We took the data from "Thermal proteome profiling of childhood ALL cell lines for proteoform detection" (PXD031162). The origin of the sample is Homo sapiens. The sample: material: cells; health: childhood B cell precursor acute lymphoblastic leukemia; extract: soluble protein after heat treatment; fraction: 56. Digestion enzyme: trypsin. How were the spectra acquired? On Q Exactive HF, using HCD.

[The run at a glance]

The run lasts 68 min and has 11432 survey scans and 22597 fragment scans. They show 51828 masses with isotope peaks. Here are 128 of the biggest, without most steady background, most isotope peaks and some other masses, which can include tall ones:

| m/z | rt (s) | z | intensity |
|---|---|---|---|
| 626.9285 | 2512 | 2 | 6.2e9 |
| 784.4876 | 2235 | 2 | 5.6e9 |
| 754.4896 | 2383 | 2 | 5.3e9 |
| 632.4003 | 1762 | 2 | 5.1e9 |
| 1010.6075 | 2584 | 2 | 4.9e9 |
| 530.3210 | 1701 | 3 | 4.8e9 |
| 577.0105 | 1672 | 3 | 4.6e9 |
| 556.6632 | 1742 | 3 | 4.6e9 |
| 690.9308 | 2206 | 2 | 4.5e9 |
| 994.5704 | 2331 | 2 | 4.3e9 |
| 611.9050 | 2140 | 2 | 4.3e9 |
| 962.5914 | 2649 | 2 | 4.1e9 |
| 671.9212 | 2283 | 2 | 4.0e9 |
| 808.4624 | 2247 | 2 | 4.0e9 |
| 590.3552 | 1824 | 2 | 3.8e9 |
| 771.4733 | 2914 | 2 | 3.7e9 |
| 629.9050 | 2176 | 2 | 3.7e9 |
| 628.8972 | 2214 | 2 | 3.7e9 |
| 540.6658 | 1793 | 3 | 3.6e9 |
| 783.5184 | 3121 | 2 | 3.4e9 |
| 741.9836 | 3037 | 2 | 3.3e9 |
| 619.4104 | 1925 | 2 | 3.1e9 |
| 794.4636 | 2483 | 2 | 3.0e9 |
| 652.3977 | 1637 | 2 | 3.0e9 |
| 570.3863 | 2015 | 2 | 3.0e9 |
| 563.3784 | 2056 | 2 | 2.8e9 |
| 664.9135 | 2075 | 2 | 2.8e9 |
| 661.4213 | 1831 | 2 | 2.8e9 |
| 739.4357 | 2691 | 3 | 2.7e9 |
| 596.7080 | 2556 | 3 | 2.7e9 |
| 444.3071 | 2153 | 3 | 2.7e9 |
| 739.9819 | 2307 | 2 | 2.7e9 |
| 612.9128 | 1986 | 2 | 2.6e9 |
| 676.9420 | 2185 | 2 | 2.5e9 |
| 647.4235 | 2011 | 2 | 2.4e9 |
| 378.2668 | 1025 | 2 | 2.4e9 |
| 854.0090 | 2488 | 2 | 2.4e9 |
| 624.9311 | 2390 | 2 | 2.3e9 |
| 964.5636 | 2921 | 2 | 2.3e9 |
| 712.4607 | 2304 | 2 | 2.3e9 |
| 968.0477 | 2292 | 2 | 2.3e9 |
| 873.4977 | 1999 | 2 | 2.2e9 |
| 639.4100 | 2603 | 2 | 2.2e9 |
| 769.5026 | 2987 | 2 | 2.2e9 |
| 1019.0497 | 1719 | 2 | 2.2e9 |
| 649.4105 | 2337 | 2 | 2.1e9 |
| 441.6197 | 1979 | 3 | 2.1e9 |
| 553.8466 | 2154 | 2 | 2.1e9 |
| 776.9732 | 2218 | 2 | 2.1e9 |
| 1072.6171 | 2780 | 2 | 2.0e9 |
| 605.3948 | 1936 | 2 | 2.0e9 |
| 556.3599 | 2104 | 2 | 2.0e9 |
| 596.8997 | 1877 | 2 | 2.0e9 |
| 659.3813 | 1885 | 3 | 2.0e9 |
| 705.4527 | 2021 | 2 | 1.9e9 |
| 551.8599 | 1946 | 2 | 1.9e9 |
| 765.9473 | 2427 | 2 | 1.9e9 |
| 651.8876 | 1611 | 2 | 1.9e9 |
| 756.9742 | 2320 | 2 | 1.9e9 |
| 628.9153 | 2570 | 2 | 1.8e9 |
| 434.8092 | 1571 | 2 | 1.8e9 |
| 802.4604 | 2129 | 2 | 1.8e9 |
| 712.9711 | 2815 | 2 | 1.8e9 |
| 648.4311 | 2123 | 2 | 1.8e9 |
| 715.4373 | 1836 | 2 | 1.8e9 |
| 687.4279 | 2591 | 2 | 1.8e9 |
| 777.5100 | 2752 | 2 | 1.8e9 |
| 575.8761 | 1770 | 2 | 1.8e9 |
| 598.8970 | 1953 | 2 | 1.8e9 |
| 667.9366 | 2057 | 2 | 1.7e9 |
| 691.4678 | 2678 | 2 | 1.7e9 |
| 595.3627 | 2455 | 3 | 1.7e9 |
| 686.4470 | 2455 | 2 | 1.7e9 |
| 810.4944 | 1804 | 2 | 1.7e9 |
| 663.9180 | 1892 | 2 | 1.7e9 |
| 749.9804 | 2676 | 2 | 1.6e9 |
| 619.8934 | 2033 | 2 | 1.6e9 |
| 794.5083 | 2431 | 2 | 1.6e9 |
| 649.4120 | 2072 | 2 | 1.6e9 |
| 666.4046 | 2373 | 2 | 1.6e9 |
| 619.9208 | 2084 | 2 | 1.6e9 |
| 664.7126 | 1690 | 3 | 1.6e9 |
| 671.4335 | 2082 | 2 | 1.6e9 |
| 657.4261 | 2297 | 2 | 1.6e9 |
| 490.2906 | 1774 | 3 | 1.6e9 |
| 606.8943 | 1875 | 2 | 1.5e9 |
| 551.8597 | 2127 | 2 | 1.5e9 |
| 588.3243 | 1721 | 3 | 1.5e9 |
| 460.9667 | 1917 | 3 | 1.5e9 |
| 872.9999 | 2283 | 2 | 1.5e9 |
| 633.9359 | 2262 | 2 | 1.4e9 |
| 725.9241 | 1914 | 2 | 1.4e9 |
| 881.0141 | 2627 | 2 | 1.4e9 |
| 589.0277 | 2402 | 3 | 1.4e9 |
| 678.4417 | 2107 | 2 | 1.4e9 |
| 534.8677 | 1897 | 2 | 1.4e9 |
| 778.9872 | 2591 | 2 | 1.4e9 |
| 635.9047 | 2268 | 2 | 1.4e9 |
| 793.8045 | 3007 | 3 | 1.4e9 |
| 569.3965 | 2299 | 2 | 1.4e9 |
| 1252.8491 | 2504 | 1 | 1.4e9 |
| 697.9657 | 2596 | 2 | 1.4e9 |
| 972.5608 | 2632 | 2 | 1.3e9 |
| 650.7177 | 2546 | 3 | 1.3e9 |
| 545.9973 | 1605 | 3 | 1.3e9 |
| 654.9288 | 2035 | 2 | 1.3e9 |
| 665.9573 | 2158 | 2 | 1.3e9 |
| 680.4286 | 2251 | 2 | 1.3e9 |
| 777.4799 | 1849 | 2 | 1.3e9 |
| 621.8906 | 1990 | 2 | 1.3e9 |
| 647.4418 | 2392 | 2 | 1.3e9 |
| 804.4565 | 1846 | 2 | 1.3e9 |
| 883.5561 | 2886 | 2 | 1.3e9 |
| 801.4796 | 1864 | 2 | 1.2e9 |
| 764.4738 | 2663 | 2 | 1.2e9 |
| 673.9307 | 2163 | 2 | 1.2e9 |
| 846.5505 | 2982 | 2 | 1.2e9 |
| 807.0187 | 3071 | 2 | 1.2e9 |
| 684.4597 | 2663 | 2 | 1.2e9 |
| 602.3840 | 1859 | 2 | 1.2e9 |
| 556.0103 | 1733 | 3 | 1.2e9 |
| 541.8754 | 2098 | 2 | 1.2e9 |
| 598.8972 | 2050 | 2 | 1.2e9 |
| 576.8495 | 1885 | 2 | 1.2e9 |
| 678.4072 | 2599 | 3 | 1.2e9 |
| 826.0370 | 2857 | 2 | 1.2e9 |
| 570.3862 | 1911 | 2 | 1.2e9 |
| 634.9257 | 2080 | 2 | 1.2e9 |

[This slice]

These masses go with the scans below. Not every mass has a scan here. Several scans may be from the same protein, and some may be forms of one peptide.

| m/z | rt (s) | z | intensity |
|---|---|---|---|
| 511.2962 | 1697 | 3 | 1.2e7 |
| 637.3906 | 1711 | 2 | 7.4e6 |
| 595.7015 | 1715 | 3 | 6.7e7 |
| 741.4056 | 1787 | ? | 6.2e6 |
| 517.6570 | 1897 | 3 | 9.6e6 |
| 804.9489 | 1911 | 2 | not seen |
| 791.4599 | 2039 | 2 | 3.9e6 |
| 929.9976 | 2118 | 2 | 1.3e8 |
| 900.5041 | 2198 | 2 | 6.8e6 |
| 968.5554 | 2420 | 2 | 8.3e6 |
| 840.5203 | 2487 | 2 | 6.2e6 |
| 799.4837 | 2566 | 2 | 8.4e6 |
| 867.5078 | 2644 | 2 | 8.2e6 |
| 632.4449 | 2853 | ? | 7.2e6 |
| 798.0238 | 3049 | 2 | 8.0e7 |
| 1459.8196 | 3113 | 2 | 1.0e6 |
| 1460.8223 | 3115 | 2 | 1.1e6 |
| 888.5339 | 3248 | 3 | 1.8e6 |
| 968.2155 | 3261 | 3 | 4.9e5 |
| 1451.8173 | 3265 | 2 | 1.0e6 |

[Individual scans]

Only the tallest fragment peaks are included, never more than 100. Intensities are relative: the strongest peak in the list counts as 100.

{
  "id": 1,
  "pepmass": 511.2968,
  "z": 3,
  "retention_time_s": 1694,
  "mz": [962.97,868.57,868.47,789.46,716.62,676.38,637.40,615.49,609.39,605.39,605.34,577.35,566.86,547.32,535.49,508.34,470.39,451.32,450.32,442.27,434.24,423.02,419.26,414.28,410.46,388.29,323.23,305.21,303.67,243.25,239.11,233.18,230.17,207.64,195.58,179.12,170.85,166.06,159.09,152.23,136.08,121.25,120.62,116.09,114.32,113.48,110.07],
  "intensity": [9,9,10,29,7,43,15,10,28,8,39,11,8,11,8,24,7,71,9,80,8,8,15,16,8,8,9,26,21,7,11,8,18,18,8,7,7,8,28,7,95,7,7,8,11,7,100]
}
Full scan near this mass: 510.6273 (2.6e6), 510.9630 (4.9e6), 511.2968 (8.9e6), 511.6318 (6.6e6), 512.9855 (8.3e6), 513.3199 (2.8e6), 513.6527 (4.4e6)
Peaks accounted for: none made
Assignment: no reliable match

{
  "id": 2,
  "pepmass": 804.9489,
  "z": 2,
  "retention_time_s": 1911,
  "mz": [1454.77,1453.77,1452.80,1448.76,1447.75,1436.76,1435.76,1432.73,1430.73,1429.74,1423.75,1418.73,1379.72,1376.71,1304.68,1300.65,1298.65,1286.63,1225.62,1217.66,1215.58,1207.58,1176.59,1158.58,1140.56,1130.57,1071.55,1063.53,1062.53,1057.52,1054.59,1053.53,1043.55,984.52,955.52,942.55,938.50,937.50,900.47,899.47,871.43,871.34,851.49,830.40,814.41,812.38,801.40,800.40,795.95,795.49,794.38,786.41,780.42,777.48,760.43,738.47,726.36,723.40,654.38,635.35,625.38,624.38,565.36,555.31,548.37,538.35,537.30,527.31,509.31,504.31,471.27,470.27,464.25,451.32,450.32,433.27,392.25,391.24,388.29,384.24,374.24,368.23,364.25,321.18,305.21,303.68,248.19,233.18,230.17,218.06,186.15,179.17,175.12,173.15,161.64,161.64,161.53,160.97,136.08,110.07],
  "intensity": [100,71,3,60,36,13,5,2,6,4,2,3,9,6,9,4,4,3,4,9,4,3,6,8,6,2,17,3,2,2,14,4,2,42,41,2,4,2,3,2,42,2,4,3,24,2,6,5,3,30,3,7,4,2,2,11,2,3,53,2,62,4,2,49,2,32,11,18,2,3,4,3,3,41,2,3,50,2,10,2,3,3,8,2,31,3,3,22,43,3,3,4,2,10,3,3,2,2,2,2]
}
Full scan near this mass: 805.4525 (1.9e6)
Peaks accounted for:
136.08 imm. Y
218.06 internal C[Carbamidomethyl]G
305.21 cleaved tag
364.25 a1+
392.25 b1+
451.32 y1+
527.31 a2+
537.30 b2-H2O+
538.35 y2+
555.31 b2+
625.38 y3+
654.38 b3+
738.47 y4+
777.48 y5-H2O+
786.41 a4+
795.49 y5+
795.95 precursor-H2O++
814.41 b4+
871.43 b5+
938.50 y6-NH3+
955.52 y6+
984.52 b6+
1043.55 a7+
1053.53 b7-H2O+
1054.59 y7+
1071.55 b7+
1140.56 b8-H2O+
1158.58 b8+
1217.66 y8+
Assignment: [TMTpro]-SYVC[Carbamidomethyl]GISSK[TMTpro]
Reliability: 0.99

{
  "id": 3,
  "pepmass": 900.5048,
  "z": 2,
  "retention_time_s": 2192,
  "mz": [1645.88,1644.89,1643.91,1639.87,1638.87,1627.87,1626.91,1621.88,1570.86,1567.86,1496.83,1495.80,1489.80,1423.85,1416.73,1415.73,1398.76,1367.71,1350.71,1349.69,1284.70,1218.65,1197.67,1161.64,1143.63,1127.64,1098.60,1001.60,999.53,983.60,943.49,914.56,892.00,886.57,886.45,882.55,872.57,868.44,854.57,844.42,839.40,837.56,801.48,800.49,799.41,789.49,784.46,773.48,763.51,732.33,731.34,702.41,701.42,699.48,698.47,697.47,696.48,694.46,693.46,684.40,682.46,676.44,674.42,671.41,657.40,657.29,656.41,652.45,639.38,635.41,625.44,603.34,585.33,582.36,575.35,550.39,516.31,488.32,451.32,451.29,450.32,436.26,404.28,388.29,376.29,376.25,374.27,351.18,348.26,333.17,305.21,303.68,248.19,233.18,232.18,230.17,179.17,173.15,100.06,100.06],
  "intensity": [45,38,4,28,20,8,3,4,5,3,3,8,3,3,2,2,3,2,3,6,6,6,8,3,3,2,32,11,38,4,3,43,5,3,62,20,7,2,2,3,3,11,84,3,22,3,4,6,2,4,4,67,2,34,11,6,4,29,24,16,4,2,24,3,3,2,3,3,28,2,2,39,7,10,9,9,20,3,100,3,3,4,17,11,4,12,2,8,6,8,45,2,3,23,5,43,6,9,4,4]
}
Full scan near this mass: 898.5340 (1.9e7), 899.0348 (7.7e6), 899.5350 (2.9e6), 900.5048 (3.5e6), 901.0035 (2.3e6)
Peaks accounted for:
305.21 cleaved tag
374.27 a1+
451.32 y1+
488.32 a2+
516.31 b2+
575.35 a3+
582.36 y2+
585.33 b3-H2O+
603.34 b3+
639.38 y3+
674.42 a4+
684.40 b4-H2O+
702.41 b4+
773.48 a5+
799.41 y4+
801.48 b5+
868.44 y5-H2O+
886.45 y5+
886.57 a6+
892.00 precursor-NH3++
914.56 b6+
999.53 y6+
1001.60 b7+
1098.60 y7+
1197.67 y8+
1218.65 b9+
1284.70 y9+
1349.69 b10+
Assignment: [TMTpro]-PNSVVISC[Carbamidomethyl]GMK[TMTpro]
Reliability: 0.99

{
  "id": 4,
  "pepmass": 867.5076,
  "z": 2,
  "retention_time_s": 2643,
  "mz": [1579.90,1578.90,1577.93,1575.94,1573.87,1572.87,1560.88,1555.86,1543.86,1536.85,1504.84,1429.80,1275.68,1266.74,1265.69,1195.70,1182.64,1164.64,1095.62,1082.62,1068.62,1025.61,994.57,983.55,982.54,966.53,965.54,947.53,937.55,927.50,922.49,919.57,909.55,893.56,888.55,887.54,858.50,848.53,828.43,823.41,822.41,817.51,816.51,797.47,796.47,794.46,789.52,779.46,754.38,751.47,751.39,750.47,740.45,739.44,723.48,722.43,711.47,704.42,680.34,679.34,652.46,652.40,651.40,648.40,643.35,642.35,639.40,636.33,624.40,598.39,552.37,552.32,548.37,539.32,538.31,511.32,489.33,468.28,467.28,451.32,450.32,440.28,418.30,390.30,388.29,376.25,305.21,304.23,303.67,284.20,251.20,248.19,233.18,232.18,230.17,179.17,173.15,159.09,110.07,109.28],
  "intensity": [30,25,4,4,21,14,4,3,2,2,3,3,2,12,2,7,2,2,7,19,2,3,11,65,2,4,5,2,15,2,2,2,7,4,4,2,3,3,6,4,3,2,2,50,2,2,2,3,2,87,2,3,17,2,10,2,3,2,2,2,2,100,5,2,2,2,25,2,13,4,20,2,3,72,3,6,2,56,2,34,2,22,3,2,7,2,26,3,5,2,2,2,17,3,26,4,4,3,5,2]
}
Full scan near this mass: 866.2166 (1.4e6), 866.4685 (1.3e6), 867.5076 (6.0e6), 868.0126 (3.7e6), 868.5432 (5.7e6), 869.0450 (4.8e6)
Peaks accounted for:
159.09 imm. W
284.20 internal ALV
305.21 cleaved tag
440.28 a1+
451.32 y1+
468.28 b1+
511.32 a2+
539.32 b2+
552.37 y2+
624.40 a3+
639.40 y3+
652.40 b3+
722.43 y4-H2O+
723.48 a4+
740.45 y4+
751.47 b4+
779.46 y5-H2O+
797.47 y5+
858.50 precursor-H2O++
909.55 a5+
937.55 b5+
965.54 y6-H2O+
966.53 y6-NH3+
983.55 y6+
994.57 b6+
1082.62 y7+
1095.62 b7+
1164.64 b8-H2O+
1182.64 b8+
1195.70 y8+
1265.69 b9-H2O+
1266.74 y9+
Assignment: [TMTpro]-YALVWGTSTK[TMTpro]
Reliability: 0.99

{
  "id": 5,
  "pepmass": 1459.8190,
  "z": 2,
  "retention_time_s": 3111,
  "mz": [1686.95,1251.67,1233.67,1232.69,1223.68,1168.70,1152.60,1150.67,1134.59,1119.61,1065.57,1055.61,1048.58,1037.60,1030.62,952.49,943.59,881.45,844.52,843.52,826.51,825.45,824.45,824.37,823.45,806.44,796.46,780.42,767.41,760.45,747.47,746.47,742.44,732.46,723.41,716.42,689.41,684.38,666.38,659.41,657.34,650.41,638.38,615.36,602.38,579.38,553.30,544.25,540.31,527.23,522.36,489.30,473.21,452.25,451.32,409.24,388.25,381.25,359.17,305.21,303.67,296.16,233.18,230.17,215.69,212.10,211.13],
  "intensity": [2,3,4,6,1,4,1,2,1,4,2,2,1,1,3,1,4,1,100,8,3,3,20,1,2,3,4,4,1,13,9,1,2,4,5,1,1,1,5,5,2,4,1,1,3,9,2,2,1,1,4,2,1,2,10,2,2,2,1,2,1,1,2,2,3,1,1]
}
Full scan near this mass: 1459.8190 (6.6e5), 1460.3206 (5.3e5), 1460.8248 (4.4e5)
Peaks accounted for:
212.10 internal PN
296.16 internal TPP
305.21 cleaved tag
359.17 internal PNF
409.24 internal PPTL
451.32 y1+
452.25 b1+
473.21 internal PNFN
489.30 b2-CH4SO+
522.36 y2+
544.25 internal PNFNA
553.30 b2+
579.38 y3+
602.38 b3-CH4SO+
638.38 a3+
650.41 y4+
657.34 internal PNFNAL
659.41 b4-CH4SO+
666.38 b3+
723.41 b4+
747.47 y5+
760.45 b5-CH4SO+
796.46 a5+
806.44 b5-H2O+
824.45 b5+
844.52 y6+
943.59 y7+
1030.62 y8+
1055.61 b8-CH4SO+
1119.61 b8+
1168.70 b9-CH4SO+
1232.69 b9+
1686.95 y14+
Assignment: [TMTpro]-M[Oxidation]TLGTPPTLPNFNALSVPPAGAK[TMTpro]
Reliability: 0.99

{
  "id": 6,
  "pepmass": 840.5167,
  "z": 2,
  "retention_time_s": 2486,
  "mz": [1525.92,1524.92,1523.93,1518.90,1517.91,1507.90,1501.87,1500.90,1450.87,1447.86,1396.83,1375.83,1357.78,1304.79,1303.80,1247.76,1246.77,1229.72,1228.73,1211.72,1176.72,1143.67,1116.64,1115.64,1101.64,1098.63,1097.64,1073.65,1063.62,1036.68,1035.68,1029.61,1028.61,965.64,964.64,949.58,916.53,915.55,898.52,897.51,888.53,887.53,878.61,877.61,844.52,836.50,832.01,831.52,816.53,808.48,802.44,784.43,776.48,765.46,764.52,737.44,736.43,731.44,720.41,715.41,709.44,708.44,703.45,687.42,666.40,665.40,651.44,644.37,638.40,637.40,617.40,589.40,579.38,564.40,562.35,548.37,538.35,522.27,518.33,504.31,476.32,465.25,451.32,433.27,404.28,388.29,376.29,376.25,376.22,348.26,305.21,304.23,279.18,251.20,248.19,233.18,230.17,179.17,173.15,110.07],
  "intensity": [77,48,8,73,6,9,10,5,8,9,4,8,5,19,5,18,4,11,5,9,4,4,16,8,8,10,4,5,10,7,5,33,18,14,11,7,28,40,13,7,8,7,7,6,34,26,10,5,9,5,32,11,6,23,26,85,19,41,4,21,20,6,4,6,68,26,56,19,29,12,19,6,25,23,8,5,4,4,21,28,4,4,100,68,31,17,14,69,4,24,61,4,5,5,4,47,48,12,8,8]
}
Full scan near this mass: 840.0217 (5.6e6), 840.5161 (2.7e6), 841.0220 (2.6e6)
Peaks accounted for:
305.21 cleaved tag
433.27 b1+
451.32 y1+
476.32 a2+
504.31 b2+
562.35 y2-NH3+
579.38 y2+
589.40 a3+
617.40 b3+
703.45 a4+
731.44 b4+
765.46 y3+
816.53 a5+
836.50 y4+
844.52 b5+
915.55 b6+
949.58 y5+
1063.62 y6+
1073.65 a7+
1101.64 b7+
1176.72 y7+
Assignment: [TMTpro]-QALNIAWQK[TMTpro]
Reliability: 0.90
Probable co-eluting peptide: [TMTpro]-AGPNASIISLK[TMTpro] (2+), giving y2+ 564.40, b4+ 644.37, y3+ 651.44, b5+ 715.41, y4+ 764.52, b6+ 802.44, y5+ 877.61, y6+ 964.64, b8+ 1028.61, y7+ 1035.68, b9+ 1115.64, b10+ 1228.73, y9+ 1246.77, y10+ 1303.80

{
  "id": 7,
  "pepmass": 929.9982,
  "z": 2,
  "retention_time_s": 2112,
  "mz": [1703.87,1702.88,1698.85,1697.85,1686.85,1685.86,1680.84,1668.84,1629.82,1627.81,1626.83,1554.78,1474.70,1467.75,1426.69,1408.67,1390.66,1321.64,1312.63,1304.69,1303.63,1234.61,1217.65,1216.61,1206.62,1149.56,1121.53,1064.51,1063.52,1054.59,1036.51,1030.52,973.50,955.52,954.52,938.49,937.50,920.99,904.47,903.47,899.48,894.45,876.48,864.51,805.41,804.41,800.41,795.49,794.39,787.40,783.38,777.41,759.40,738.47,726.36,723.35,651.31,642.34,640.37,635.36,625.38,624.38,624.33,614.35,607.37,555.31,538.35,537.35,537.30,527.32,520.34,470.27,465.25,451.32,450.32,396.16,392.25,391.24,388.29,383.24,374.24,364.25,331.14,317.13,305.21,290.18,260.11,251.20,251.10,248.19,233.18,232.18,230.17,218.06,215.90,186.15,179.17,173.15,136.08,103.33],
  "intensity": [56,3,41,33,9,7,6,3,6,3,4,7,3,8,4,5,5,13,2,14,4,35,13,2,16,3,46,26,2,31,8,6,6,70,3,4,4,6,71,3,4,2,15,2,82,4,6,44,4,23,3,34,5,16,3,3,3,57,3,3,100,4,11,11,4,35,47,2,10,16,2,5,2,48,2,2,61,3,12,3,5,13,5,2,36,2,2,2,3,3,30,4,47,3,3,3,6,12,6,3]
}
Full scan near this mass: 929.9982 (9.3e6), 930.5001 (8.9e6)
Relative to scan 2, the neutral mass is about 250.10 Da heavier. The peaks in common include scan 2's y1+, y2+, y3+, y4+, y5+, y6+, y7+ and y8+. Moved by the same mass: scan 2's b3+ to 904.47 (b5+ here), b4+ to 1064.51 (b6+ here), b5+ to 1121.53 (b7+ here), b6+ to 1234.61 (b8+ here), b7+ to 1321.64 (b9+ here).
Peaks accounted for:
136.08 imm. Y
218.06 internal C[Carbamidomethyl]G
251.10 internal YS
260.11 internal VC[Carbamidomethyl]
305.21 cleaved tag
317.13 internal VC[Carbamidomethyl]G
331.14 internal C[Carbamidomethyl]GI
364.25 a1+
392.25 b1+
451.32 y1+
520.34 y2-H2O+
527.32 a2+
537.30 b2-H2O+
538.35 y2+
555.31 b2+
607.37 y3-H2O+
614.35 a3+
624.33 b3-H2O+
625.38 y3+
642.34 b3+
738.47 y4+
777.41 a4+
787.40 b4-H2O+
795.49 y5+
805.41 b4+
876.48 a5+
904.47 b5+
920.99 precursor-H2O++
937.50 y6-H2O+
938.49 y6-NH3+
955.52 y6+
1036.51 a6+
1054.59 y7+
1064.51 b6+
1121.53 b7+
1206.62 a8+
1216.61 b8-H2O+
1217.65 y8+
1234.61 b8+
1303.63 b9-H2O+
1304.69 y9+
1321.64 b9+
1390.66 b10-H2O+
1408.67 b10+
1467.75 y10+
Assignment: [TMTpro]-SYSYVC[Carbamidomethyl]GISSK[TMTpro]
Reliability: 0.99

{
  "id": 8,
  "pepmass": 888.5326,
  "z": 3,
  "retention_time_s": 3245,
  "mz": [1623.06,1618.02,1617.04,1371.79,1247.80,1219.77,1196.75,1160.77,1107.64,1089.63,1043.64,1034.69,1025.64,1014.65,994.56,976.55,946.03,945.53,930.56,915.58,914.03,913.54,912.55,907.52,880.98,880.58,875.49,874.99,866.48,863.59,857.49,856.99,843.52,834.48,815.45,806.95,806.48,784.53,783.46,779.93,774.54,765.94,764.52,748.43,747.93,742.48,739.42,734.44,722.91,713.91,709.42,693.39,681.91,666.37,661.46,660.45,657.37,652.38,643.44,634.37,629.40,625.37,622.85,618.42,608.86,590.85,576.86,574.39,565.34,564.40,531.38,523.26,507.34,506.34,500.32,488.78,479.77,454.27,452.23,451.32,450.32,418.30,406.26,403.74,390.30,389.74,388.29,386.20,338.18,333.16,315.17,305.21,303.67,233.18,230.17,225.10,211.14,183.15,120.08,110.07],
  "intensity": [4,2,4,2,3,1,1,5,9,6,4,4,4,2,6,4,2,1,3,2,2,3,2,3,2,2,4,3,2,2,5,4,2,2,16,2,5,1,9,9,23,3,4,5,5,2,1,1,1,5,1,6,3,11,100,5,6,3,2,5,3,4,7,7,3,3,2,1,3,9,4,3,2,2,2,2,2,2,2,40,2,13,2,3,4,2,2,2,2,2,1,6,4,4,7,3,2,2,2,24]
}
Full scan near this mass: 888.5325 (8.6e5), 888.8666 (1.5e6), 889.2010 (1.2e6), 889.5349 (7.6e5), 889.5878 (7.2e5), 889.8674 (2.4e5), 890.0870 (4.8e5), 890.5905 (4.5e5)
Peaks accounted for:
110.07 imm. H
120.08 imm. F
183.15 internal LP-CO
211.14 internal LP
225.10 internal HS
305.21 cleaved tag
315.17 internal SLN
333.16 internal NAF
338.18 internal SLH
386.20 internal SLNA
390.30 a1+
418.30 b1+
451.32 y1+
452.23 internal HSLN
564.40 y2+
565.34 b2+
622.85 b8++
629.40 b3-CH4SO+
643.44 y3-H2O+
657.37 b9-H2O++
661.46 y3+
666.37 b9++
693.39 b3+
713.91 b10-H2O++
722.91 b10++
742.48 b4-CH4SO+
774.54 y4+
779.93 b11++
806.48 b4+
806.95 b12-NH3++
815.45 b12++
907.52 b5+
930.56 b6-CH4SO+
945.53 b14++
946.03 b14++ isotope
976.55 b6-H2O+
994.56 b6+
1034.69 y6+
1043.64 b7-CH4SO+
1089.63 b7-H2O+
1107.64 b7+
1219.77 y8+
Assignment: [TMTpro]-LM[Oxidation]QITSLHSLNAFLLPIK[TMTpro]
Reliability: 0.99

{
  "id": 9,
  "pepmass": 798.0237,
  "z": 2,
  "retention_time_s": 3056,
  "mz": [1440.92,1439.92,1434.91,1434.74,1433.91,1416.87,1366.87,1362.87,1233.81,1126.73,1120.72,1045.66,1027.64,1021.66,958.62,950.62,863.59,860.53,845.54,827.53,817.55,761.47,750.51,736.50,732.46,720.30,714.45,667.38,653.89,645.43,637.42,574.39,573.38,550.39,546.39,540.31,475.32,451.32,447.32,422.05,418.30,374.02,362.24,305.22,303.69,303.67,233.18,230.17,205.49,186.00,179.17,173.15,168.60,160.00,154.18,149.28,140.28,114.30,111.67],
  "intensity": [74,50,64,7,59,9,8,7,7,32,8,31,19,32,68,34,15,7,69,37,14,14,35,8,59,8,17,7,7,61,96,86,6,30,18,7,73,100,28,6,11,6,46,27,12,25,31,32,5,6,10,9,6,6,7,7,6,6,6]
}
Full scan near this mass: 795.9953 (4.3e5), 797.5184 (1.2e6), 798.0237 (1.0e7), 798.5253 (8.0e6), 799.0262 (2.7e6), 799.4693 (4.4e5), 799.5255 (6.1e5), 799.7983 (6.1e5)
Peaks accounted for:
305.22 cleaved tag
362.24 b1+
447.32 a2+
451.32 y1+
475.32 b2+
546.39 a3+
550.39 y2+
574.39 b3+
637.42 y3+
645.43 b4+
714.45 b5-H2O+
732.46 b5+
750.51 y4+
817.55 a6+
827.53 b6-H2O+
845.54 b6+
863.59 y5+
950.62 y6+
958.62 b7+
1021.66 y7+
1027.64 b8-H2O+
1045.66 b8+
1120.72 y8+
1233.81 y9+
Assignment: [TMTpro]-GLVASLISVK[TMTpro]
Reliability: 0.99

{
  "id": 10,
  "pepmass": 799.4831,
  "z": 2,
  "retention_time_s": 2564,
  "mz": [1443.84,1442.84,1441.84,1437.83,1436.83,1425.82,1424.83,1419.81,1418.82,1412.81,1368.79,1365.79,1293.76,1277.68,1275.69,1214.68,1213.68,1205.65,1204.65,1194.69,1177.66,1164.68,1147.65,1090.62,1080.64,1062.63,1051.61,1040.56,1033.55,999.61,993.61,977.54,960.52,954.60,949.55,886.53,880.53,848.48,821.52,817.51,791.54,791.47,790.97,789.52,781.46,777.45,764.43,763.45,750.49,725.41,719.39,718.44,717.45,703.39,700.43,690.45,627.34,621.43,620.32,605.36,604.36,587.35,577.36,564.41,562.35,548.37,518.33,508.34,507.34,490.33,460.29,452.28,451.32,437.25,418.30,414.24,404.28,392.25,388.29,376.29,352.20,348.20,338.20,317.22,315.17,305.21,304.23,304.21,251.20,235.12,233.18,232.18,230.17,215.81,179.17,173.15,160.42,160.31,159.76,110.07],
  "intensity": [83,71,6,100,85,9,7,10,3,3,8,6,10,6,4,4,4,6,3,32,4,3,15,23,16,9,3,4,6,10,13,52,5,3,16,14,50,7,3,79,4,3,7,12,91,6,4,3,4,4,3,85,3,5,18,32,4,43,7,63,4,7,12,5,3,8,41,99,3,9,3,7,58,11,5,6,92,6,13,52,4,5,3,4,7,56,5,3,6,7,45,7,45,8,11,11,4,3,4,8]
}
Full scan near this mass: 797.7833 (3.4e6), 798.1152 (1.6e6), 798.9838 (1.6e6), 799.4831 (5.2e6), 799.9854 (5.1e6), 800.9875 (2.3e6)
Peaks accounted for:
305.21 cleaved tag
315.17 internal NSL
376.29 a1+
404.28 b1+
414.24 internal NSLV
451.32 y1+
490.33 a2+
508.34 y2+
518.33 b2+
577.36 a3+
587.35 b3-H2O+
605.36 b3+
621.43 y3+
690.45 a4+
700.43 b4-H2O+
718.44 b4+
763.45 y4-H2O+
764.43 y4-NH3+
781.46 y4+
789.52 a5+
790.97 precursor-NH3++
817.51 b5+
880.53 y5+
949.55 a6+
960.52 b6-NH3+
977.54 b6+
993.61 y6+
1062.63 y7-H2O+
1080.64 y7+
1090.62 b7+
1147.65 b8+
1177.66 y8-NH3+
1194.69 y8+
Assignment: [TMTpro]-VNSLVC[Carbamidomethyl]LGK[TMTpro]
Reliability: 0.99

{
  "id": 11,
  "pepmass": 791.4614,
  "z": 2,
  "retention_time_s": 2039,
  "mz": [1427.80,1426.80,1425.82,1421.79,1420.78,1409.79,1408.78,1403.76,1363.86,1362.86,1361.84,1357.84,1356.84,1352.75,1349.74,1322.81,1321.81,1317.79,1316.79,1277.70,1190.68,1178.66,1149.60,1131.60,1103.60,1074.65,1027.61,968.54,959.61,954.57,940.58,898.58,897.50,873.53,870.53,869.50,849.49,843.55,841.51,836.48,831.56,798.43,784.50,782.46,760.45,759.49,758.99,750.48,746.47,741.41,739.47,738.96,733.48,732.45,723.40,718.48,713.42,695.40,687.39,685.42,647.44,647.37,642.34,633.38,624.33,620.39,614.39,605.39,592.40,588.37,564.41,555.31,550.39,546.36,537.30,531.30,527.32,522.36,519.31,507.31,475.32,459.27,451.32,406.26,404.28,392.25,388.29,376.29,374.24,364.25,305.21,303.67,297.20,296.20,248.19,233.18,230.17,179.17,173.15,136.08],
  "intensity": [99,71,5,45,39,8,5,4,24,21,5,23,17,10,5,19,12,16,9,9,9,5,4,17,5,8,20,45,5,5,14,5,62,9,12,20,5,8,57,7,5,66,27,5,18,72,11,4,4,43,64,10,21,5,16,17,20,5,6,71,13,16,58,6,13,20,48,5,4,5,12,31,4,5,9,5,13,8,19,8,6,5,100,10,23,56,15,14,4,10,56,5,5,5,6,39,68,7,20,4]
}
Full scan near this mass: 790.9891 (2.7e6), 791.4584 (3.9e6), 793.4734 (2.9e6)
Peaks accounted for:
136.08 imm. Y
305.21 cleaved tag
364.25 a1+
392.25 b1+
451.32 y1+
527.32 a2+
537.30 b2-H2O+
555.31 b2+
614.39 y2+
624.33 b3-H2O+
642.34 b3+
685.42 y3+
713.42 a4+
723.40 b4-H2O+
741.41 b4+
782.46 precursor-H2O++
784.50 y4+
798.43 b5+
841.51 y5+
869.50 a6+
897.50 b6+
940.58 y6+
968.54 b7+
1027.61 y7+
1131.60 b8+
1190.68 y8+
Assignment: [TMTpro]-SYSVGVAYK[TMTpro]
Reliability: 0.99

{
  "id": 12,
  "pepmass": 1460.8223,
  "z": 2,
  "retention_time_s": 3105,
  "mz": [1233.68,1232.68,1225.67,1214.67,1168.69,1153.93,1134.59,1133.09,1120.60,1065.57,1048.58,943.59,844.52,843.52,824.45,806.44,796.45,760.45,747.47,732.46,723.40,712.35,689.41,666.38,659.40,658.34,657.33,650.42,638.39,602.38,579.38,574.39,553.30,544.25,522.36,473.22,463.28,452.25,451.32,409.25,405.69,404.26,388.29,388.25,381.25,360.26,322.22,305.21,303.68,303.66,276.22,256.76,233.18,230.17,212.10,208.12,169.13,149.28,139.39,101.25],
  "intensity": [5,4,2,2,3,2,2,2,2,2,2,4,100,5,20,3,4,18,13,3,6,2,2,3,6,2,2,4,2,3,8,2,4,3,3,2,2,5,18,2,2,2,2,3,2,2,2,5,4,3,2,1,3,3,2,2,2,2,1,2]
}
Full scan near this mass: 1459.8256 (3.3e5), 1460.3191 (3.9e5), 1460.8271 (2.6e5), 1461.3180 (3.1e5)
Peaks accounted for:
212.10 internal PN
305.21 cleaved tag
409.25 internal PPTL
451.32 y1+
452.25 b1+
473.22 internal PNFN
522.36 y2+
544.25 internal PNFNA
553.30 b2+
579.38 y3+
602.38 b3-CH4SO+
638.39 a3+
650.42 y4+
657.33 internal PNFNAL
658.34 internal PNFNAL isotope
659.40 b4-CH4SO+
666.38 b3+
723.40 b4+
747.47 y5+
760.45 b5-CH4SO+
796.45 a5+
806.44 b5-H2O+
824.45 b5+
844.52 y6+
943.59 y7+
1168.69 b9-CH4SO+
1214.67 b9-H2O+
1232.68 b9+
1233.68 b9+ isotope
Assignment: [TMTpro]-M[Oxidation]TLGTPPTLPNFNALSVPPAGAK[TMTpro] isolated at M+2
Reliability: 0.95

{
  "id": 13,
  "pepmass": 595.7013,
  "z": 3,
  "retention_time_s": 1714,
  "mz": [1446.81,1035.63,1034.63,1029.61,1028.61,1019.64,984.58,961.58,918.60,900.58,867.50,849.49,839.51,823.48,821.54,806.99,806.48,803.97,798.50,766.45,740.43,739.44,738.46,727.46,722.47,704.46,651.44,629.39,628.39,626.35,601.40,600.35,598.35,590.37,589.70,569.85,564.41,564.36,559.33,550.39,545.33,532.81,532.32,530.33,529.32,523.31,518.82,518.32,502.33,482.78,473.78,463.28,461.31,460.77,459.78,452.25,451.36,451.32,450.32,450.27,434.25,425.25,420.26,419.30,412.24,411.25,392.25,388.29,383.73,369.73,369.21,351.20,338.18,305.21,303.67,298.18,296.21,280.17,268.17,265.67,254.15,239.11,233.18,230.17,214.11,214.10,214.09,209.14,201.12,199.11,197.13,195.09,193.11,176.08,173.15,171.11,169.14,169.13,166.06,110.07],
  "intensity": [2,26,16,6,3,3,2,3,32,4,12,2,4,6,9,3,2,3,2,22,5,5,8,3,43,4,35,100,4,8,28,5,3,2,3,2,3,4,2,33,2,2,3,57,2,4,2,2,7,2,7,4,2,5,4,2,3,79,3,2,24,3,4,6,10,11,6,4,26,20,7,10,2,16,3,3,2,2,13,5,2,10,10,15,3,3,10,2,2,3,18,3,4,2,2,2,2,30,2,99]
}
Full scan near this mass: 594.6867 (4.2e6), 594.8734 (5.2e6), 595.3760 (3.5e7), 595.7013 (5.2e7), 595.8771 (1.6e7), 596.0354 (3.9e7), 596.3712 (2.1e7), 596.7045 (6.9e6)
Peaks accounted for:
110.07 imm. H
169.13 internal PV-CO
171.11 internal VA
197.13 internal PV
199.11 internal TP
201.12 internal TV
239.11 internal HT
268.17 internal PVA
280.17 internal TPV-H2O
298.18 internal TPV
305.21 cleaved tag
338.18 internal VHT
369.21 internal TPVA
383.73 b4++
425.25 b5-H2O++
434.25 b5++
451.32 y1+
473.78 b6-H2O++
482.78 b6++
502.33 a2+
523.31 b7-H2O++
530.33 b2+
532.32 b7++
550.39 y2+
569.85 y8-H2O++
589.70 precursor-H2O+++
601.40 a3+
628.39 y9++
629.39 b3+
651.44 y3+
704.46 y4-H2O+
722.47 y4+
738.46 a4+
766.45 b4+
821.54 y5+
839.51 a5+
849.49 b5-H2O+
867.50 b5+
900.58 y6-H2O+
918.60 y6+
1019.64 y7+
Assignment: [TMTpro]-PQVHTPVATVK[TMTpro]
Reliability: 0.99

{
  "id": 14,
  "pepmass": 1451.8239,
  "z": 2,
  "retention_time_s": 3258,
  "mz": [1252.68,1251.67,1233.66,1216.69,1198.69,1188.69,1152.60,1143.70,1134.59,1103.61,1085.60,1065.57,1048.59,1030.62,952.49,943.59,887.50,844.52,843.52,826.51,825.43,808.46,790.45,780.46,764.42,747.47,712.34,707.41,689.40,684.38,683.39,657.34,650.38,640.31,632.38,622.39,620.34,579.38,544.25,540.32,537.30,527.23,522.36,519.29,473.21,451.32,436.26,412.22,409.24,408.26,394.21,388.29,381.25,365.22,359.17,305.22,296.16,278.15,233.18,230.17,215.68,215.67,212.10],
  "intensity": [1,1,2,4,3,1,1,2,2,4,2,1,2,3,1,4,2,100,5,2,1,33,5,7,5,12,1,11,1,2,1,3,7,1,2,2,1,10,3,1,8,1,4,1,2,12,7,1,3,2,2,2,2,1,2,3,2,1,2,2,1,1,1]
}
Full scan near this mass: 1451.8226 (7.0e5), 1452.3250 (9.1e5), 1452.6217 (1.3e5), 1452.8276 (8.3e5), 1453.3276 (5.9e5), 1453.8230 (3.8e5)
Against scan 5, this peptide measures about 15.99 Da lighter. Shared peaks include that scan's y1+, y2+, y3+, y5+, y6+, y7+ and y8+. Shifted by that mass: scan 5's b1+ to 436.26, b2+ to 537.30, b3+ to 650.38, b4+ to 707.41, b5+ to 808.46.
Peaks accounted for:
212.10 internal PN
278.15 internal TPP-H2O
296.16 internal TPP
305.22 cleaved tag
359.17 internal PNF
365.22 internal VPPA
394.21 internal PPAGA
408.26 a1+
409.24 internal PPTL
436.26 b1+
451.32 y1+
473.21 internal PNFN
519.29 b2-H2O+
522.36 y2+
537.30 b2+
544.25 internal PNFNA
579.38 y3+
620.34 internal PPTLPN
622.39 a3+
632.38 b3-H2O+
650.38 b3+
657.34 internal PNFNAL
689.40 b4-H2O+
707.41 b4+
747.47 y5+
780.46 a5+
790.45 b5-H2O+
808.46 b5+
844.52 y6+
887.50 b6-H2O+
943.59 y7+
1030.62 y8+
1085.60 b8-H2O+
1103.61 b8+
1143.70 y9+
1188.69 a9+
1198.69 b9-H2O+
1216.69 b9+
Assignment: [TMTpro]-MTLGTPPTLPNFNALSVPPAGAK[TMTpro]
Reliability: 0.99

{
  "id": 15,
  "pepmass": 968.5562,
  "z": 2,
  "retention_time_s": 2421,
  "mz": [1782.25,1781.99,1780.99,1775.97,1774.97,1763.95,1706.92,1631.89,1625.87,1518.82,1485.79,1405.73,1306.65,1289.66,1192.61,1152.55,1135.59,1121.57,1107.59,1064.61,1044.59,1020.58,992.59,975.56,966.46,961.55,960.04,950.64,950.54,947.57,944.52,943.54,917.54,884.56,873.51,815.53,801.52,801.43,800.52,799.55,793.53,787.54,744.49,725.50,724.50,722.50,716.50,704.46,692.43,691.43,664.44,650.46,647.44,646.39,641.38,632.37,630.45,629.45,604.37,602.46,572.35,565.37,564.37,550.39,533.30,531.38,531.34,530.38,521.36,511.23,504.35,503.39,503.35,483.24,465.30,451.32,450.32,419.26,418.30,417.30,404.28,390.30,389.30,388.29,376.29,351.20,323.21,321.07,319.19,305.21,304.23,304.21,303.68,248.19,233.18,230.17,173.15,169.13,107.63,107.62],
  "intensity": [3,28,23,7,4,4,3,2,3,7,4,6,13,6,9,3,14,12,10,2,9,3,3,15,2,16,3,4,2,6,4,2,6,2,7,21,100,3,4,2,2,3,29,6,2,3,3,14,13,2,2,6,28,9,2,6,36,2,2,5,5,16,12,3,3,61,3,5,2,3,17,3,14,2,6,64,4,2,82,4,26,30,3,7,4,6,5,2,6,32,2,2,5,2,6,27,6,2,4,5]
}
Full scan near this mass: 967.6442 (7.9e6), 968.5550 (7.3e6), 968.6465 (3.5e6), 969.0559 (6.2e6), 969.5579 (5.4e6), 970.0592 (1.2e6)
Peaks accounted for:
305.21 cleaved tag
321.07 internal C[Carbamidomethyl]C[Carbamidomethyl]
351.20 internal PGPV
390.30 a1+
418.30 b1+
451.32 y1+
503.39 a2+
531.38 b2+
550.39 y2+
602.46 a3+
630.45 b3+
647.44 y3+
704.46 y4+
716.50 a4+
744.49 b4+
787.54 a5+
801.52 y5+
815.53 b5+
944.52 y6-NH3+
947.57 a6+
960.04 precursor-NH3++
961.55 y6+
975.56 b6+
1107.59 a7+
1121.57 y7+
1135.59 b7+
1192.61 y8+
1289.66 b9+
1306.65 y9+
1405.73 y10+
1485.79 b11+
1518.82 y11+
Assignment: [TMTpro]-ILVNAC[Carbamidomethyl]C[Carbamidomethyl]PGPVK[TMTpro]
Reliability: 0.99

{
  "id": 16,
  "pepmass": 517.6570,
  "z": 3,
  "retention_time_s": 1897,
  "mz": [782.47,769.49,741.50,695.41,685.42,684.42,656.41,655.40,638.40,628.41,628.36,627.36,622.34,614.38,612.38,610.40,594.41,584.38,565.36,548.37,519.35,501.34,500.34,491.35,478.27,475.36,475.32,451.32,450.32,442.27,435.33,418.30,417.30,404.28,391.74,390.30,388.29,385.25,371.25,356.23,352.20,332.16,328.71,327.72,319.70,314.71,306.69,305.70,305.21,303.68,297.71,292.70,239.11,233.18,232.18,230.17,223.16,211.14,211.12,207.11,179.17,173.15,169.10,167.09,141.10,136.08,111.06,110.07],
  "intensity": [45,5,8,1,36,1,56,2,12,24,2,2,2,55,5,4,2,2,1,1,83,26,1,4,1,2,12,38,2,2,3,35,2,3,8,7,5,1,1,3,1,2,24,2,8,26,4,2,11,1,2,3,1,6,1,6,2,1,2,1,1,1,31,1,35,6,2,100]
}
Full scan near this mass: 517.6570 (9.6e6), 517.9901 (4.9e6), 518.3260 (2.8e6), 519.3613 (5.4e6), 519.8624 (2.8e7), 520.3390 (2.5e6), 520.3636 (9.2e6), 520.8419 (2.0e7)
Peaks accounted for:
110.07 imm. H
136.08 imm. Y
141.10 internal PA-CO
169.10 internal PA
211.12 internal TH-CO
211.14 internal IP
239.11 internal TH
305.21 cleaved tag
319.70 b3-H2O++
328.71 b3++
332.16 internal PAY
352.20 internal THI
385.25 b4++
390.30 a1+
391.74 y4++
418.30 b1+
451.32 y1+
491.35 a2+
501.34 b2-H2O+
519.35 b2+
614.38 y2+
628.41 a3+
638.40 b3-H2O+
656.41 b3+
685.42 y3+
741.50 a4+
769.49 b4+
782.47 y4+
Assignment: [TMTpro]-LTHIPAYK[TMTpro]
Reliability: 0.99

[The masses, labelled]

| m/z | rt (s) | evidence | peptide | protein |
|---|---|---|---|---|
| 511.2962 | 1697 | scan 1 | unknown | - |
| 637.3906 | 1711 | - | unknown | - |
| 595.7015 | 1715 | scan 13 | [TMTpro]-PQVHTPVATVK[TMTpro] | SCYL2 |
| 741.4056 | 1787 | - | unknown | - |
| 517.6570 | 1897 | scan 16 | [TMTpro]-LTHIPAYK[TMTpro] | ZER1 |
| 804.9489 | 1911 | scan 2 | [TMTpro]-SYVC[Carbamidomethyl]GISSK[TMTpro] | GMPS |
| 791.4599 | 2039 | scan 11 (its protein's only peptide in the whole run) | [TMTpro]-SYSVGVAYK[TMTpro] | FSD1L (rests on one peptide) |
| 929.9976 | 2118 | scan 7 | [TMTpro]-SYSYVC[Carbamidomethyl]GISSK[TMTpro] | GMPS |
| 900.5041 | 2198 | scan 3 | [TMTpro]-PNSVVISC[Carbamidomethyl]GMK[TMTpro] | DRG2 |
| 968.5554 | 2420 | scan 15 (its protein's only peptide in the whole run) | [TMTpro]-ILVNAC[Carbamidomethyl]C[Carbamidomethyl]PGPVK[TMTpro] | CBR3 (rests on one peptide) |
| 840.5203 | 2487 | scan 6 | [TMTpro]-QALNIAWQK[TMTpro] | SMC2 |
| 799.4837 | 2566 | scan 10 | [TMTpro]-VNSLVC[Carbamidomethyl]LGK[TMTpro] | SCYL2 |
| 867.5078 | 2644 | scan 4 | [TMTpro]-YALVWGTSTK[TMTpro] | DRG2 |
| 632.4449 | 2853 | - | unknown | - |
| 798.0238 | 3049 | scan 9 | [TMTpro]-GLVASLISVK[TMTpro] | SMC2 |
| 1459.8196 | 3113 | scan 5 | [TMTpro]-M[Oxidation]TLGTPPTLPNFNALSVPPAGAK[TMTpro] | SCYL2 |
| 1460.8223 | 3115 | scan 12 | [TMTpro]-M[Oxidation]TLGTPPTLPNFNALSVPPAGAK[TMTpro] isolated at M+2 | SCYL2 |
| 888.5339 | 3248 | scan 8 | [TMTpro]-LM[Oxidation]QITSLHSLNAFLLPIK[TMTpro] | GMPS |
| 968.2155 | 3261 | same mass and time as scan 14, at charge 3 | [TMTpro]-MTLGTPPTLPNFNALSVPPAGAK[TMTpro] | SCYL2 |
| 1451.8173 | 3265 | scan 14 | [TMTpro]-MTLGTPPTLPNFNALSVPPAGAK[TMTpro] | SCYL2 |

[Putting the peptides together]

- Scans 2, 7 and 8: 3 peptides of GMP synthase [glutamine-hydrolyzing] (GMPS, P49915). These scans cover residues 498-515 and 525-535 of its 693 residues.
- Scans 3 and 4: 2 peptides of Developmentally-regulated GTP-binding protein 2 (DRG2, P55039). These scans cover residues 263-273 and 332-341 of its 364 residues.
- Scans 5, 10, 12, 13 and 14: 3 peptides of SCY1-like protein 2 (SCYL2, Q6P3W7). These scans cover residues 506-514, 704-714 and 806-828 of its 929 residues.
- Scans 6 and 9: 2 peptides of Structural maintenance of chromosomes protein 2 (SMC2, O95347). These scans cover residues 524-533 and 1028-1036 of its 1197 residues.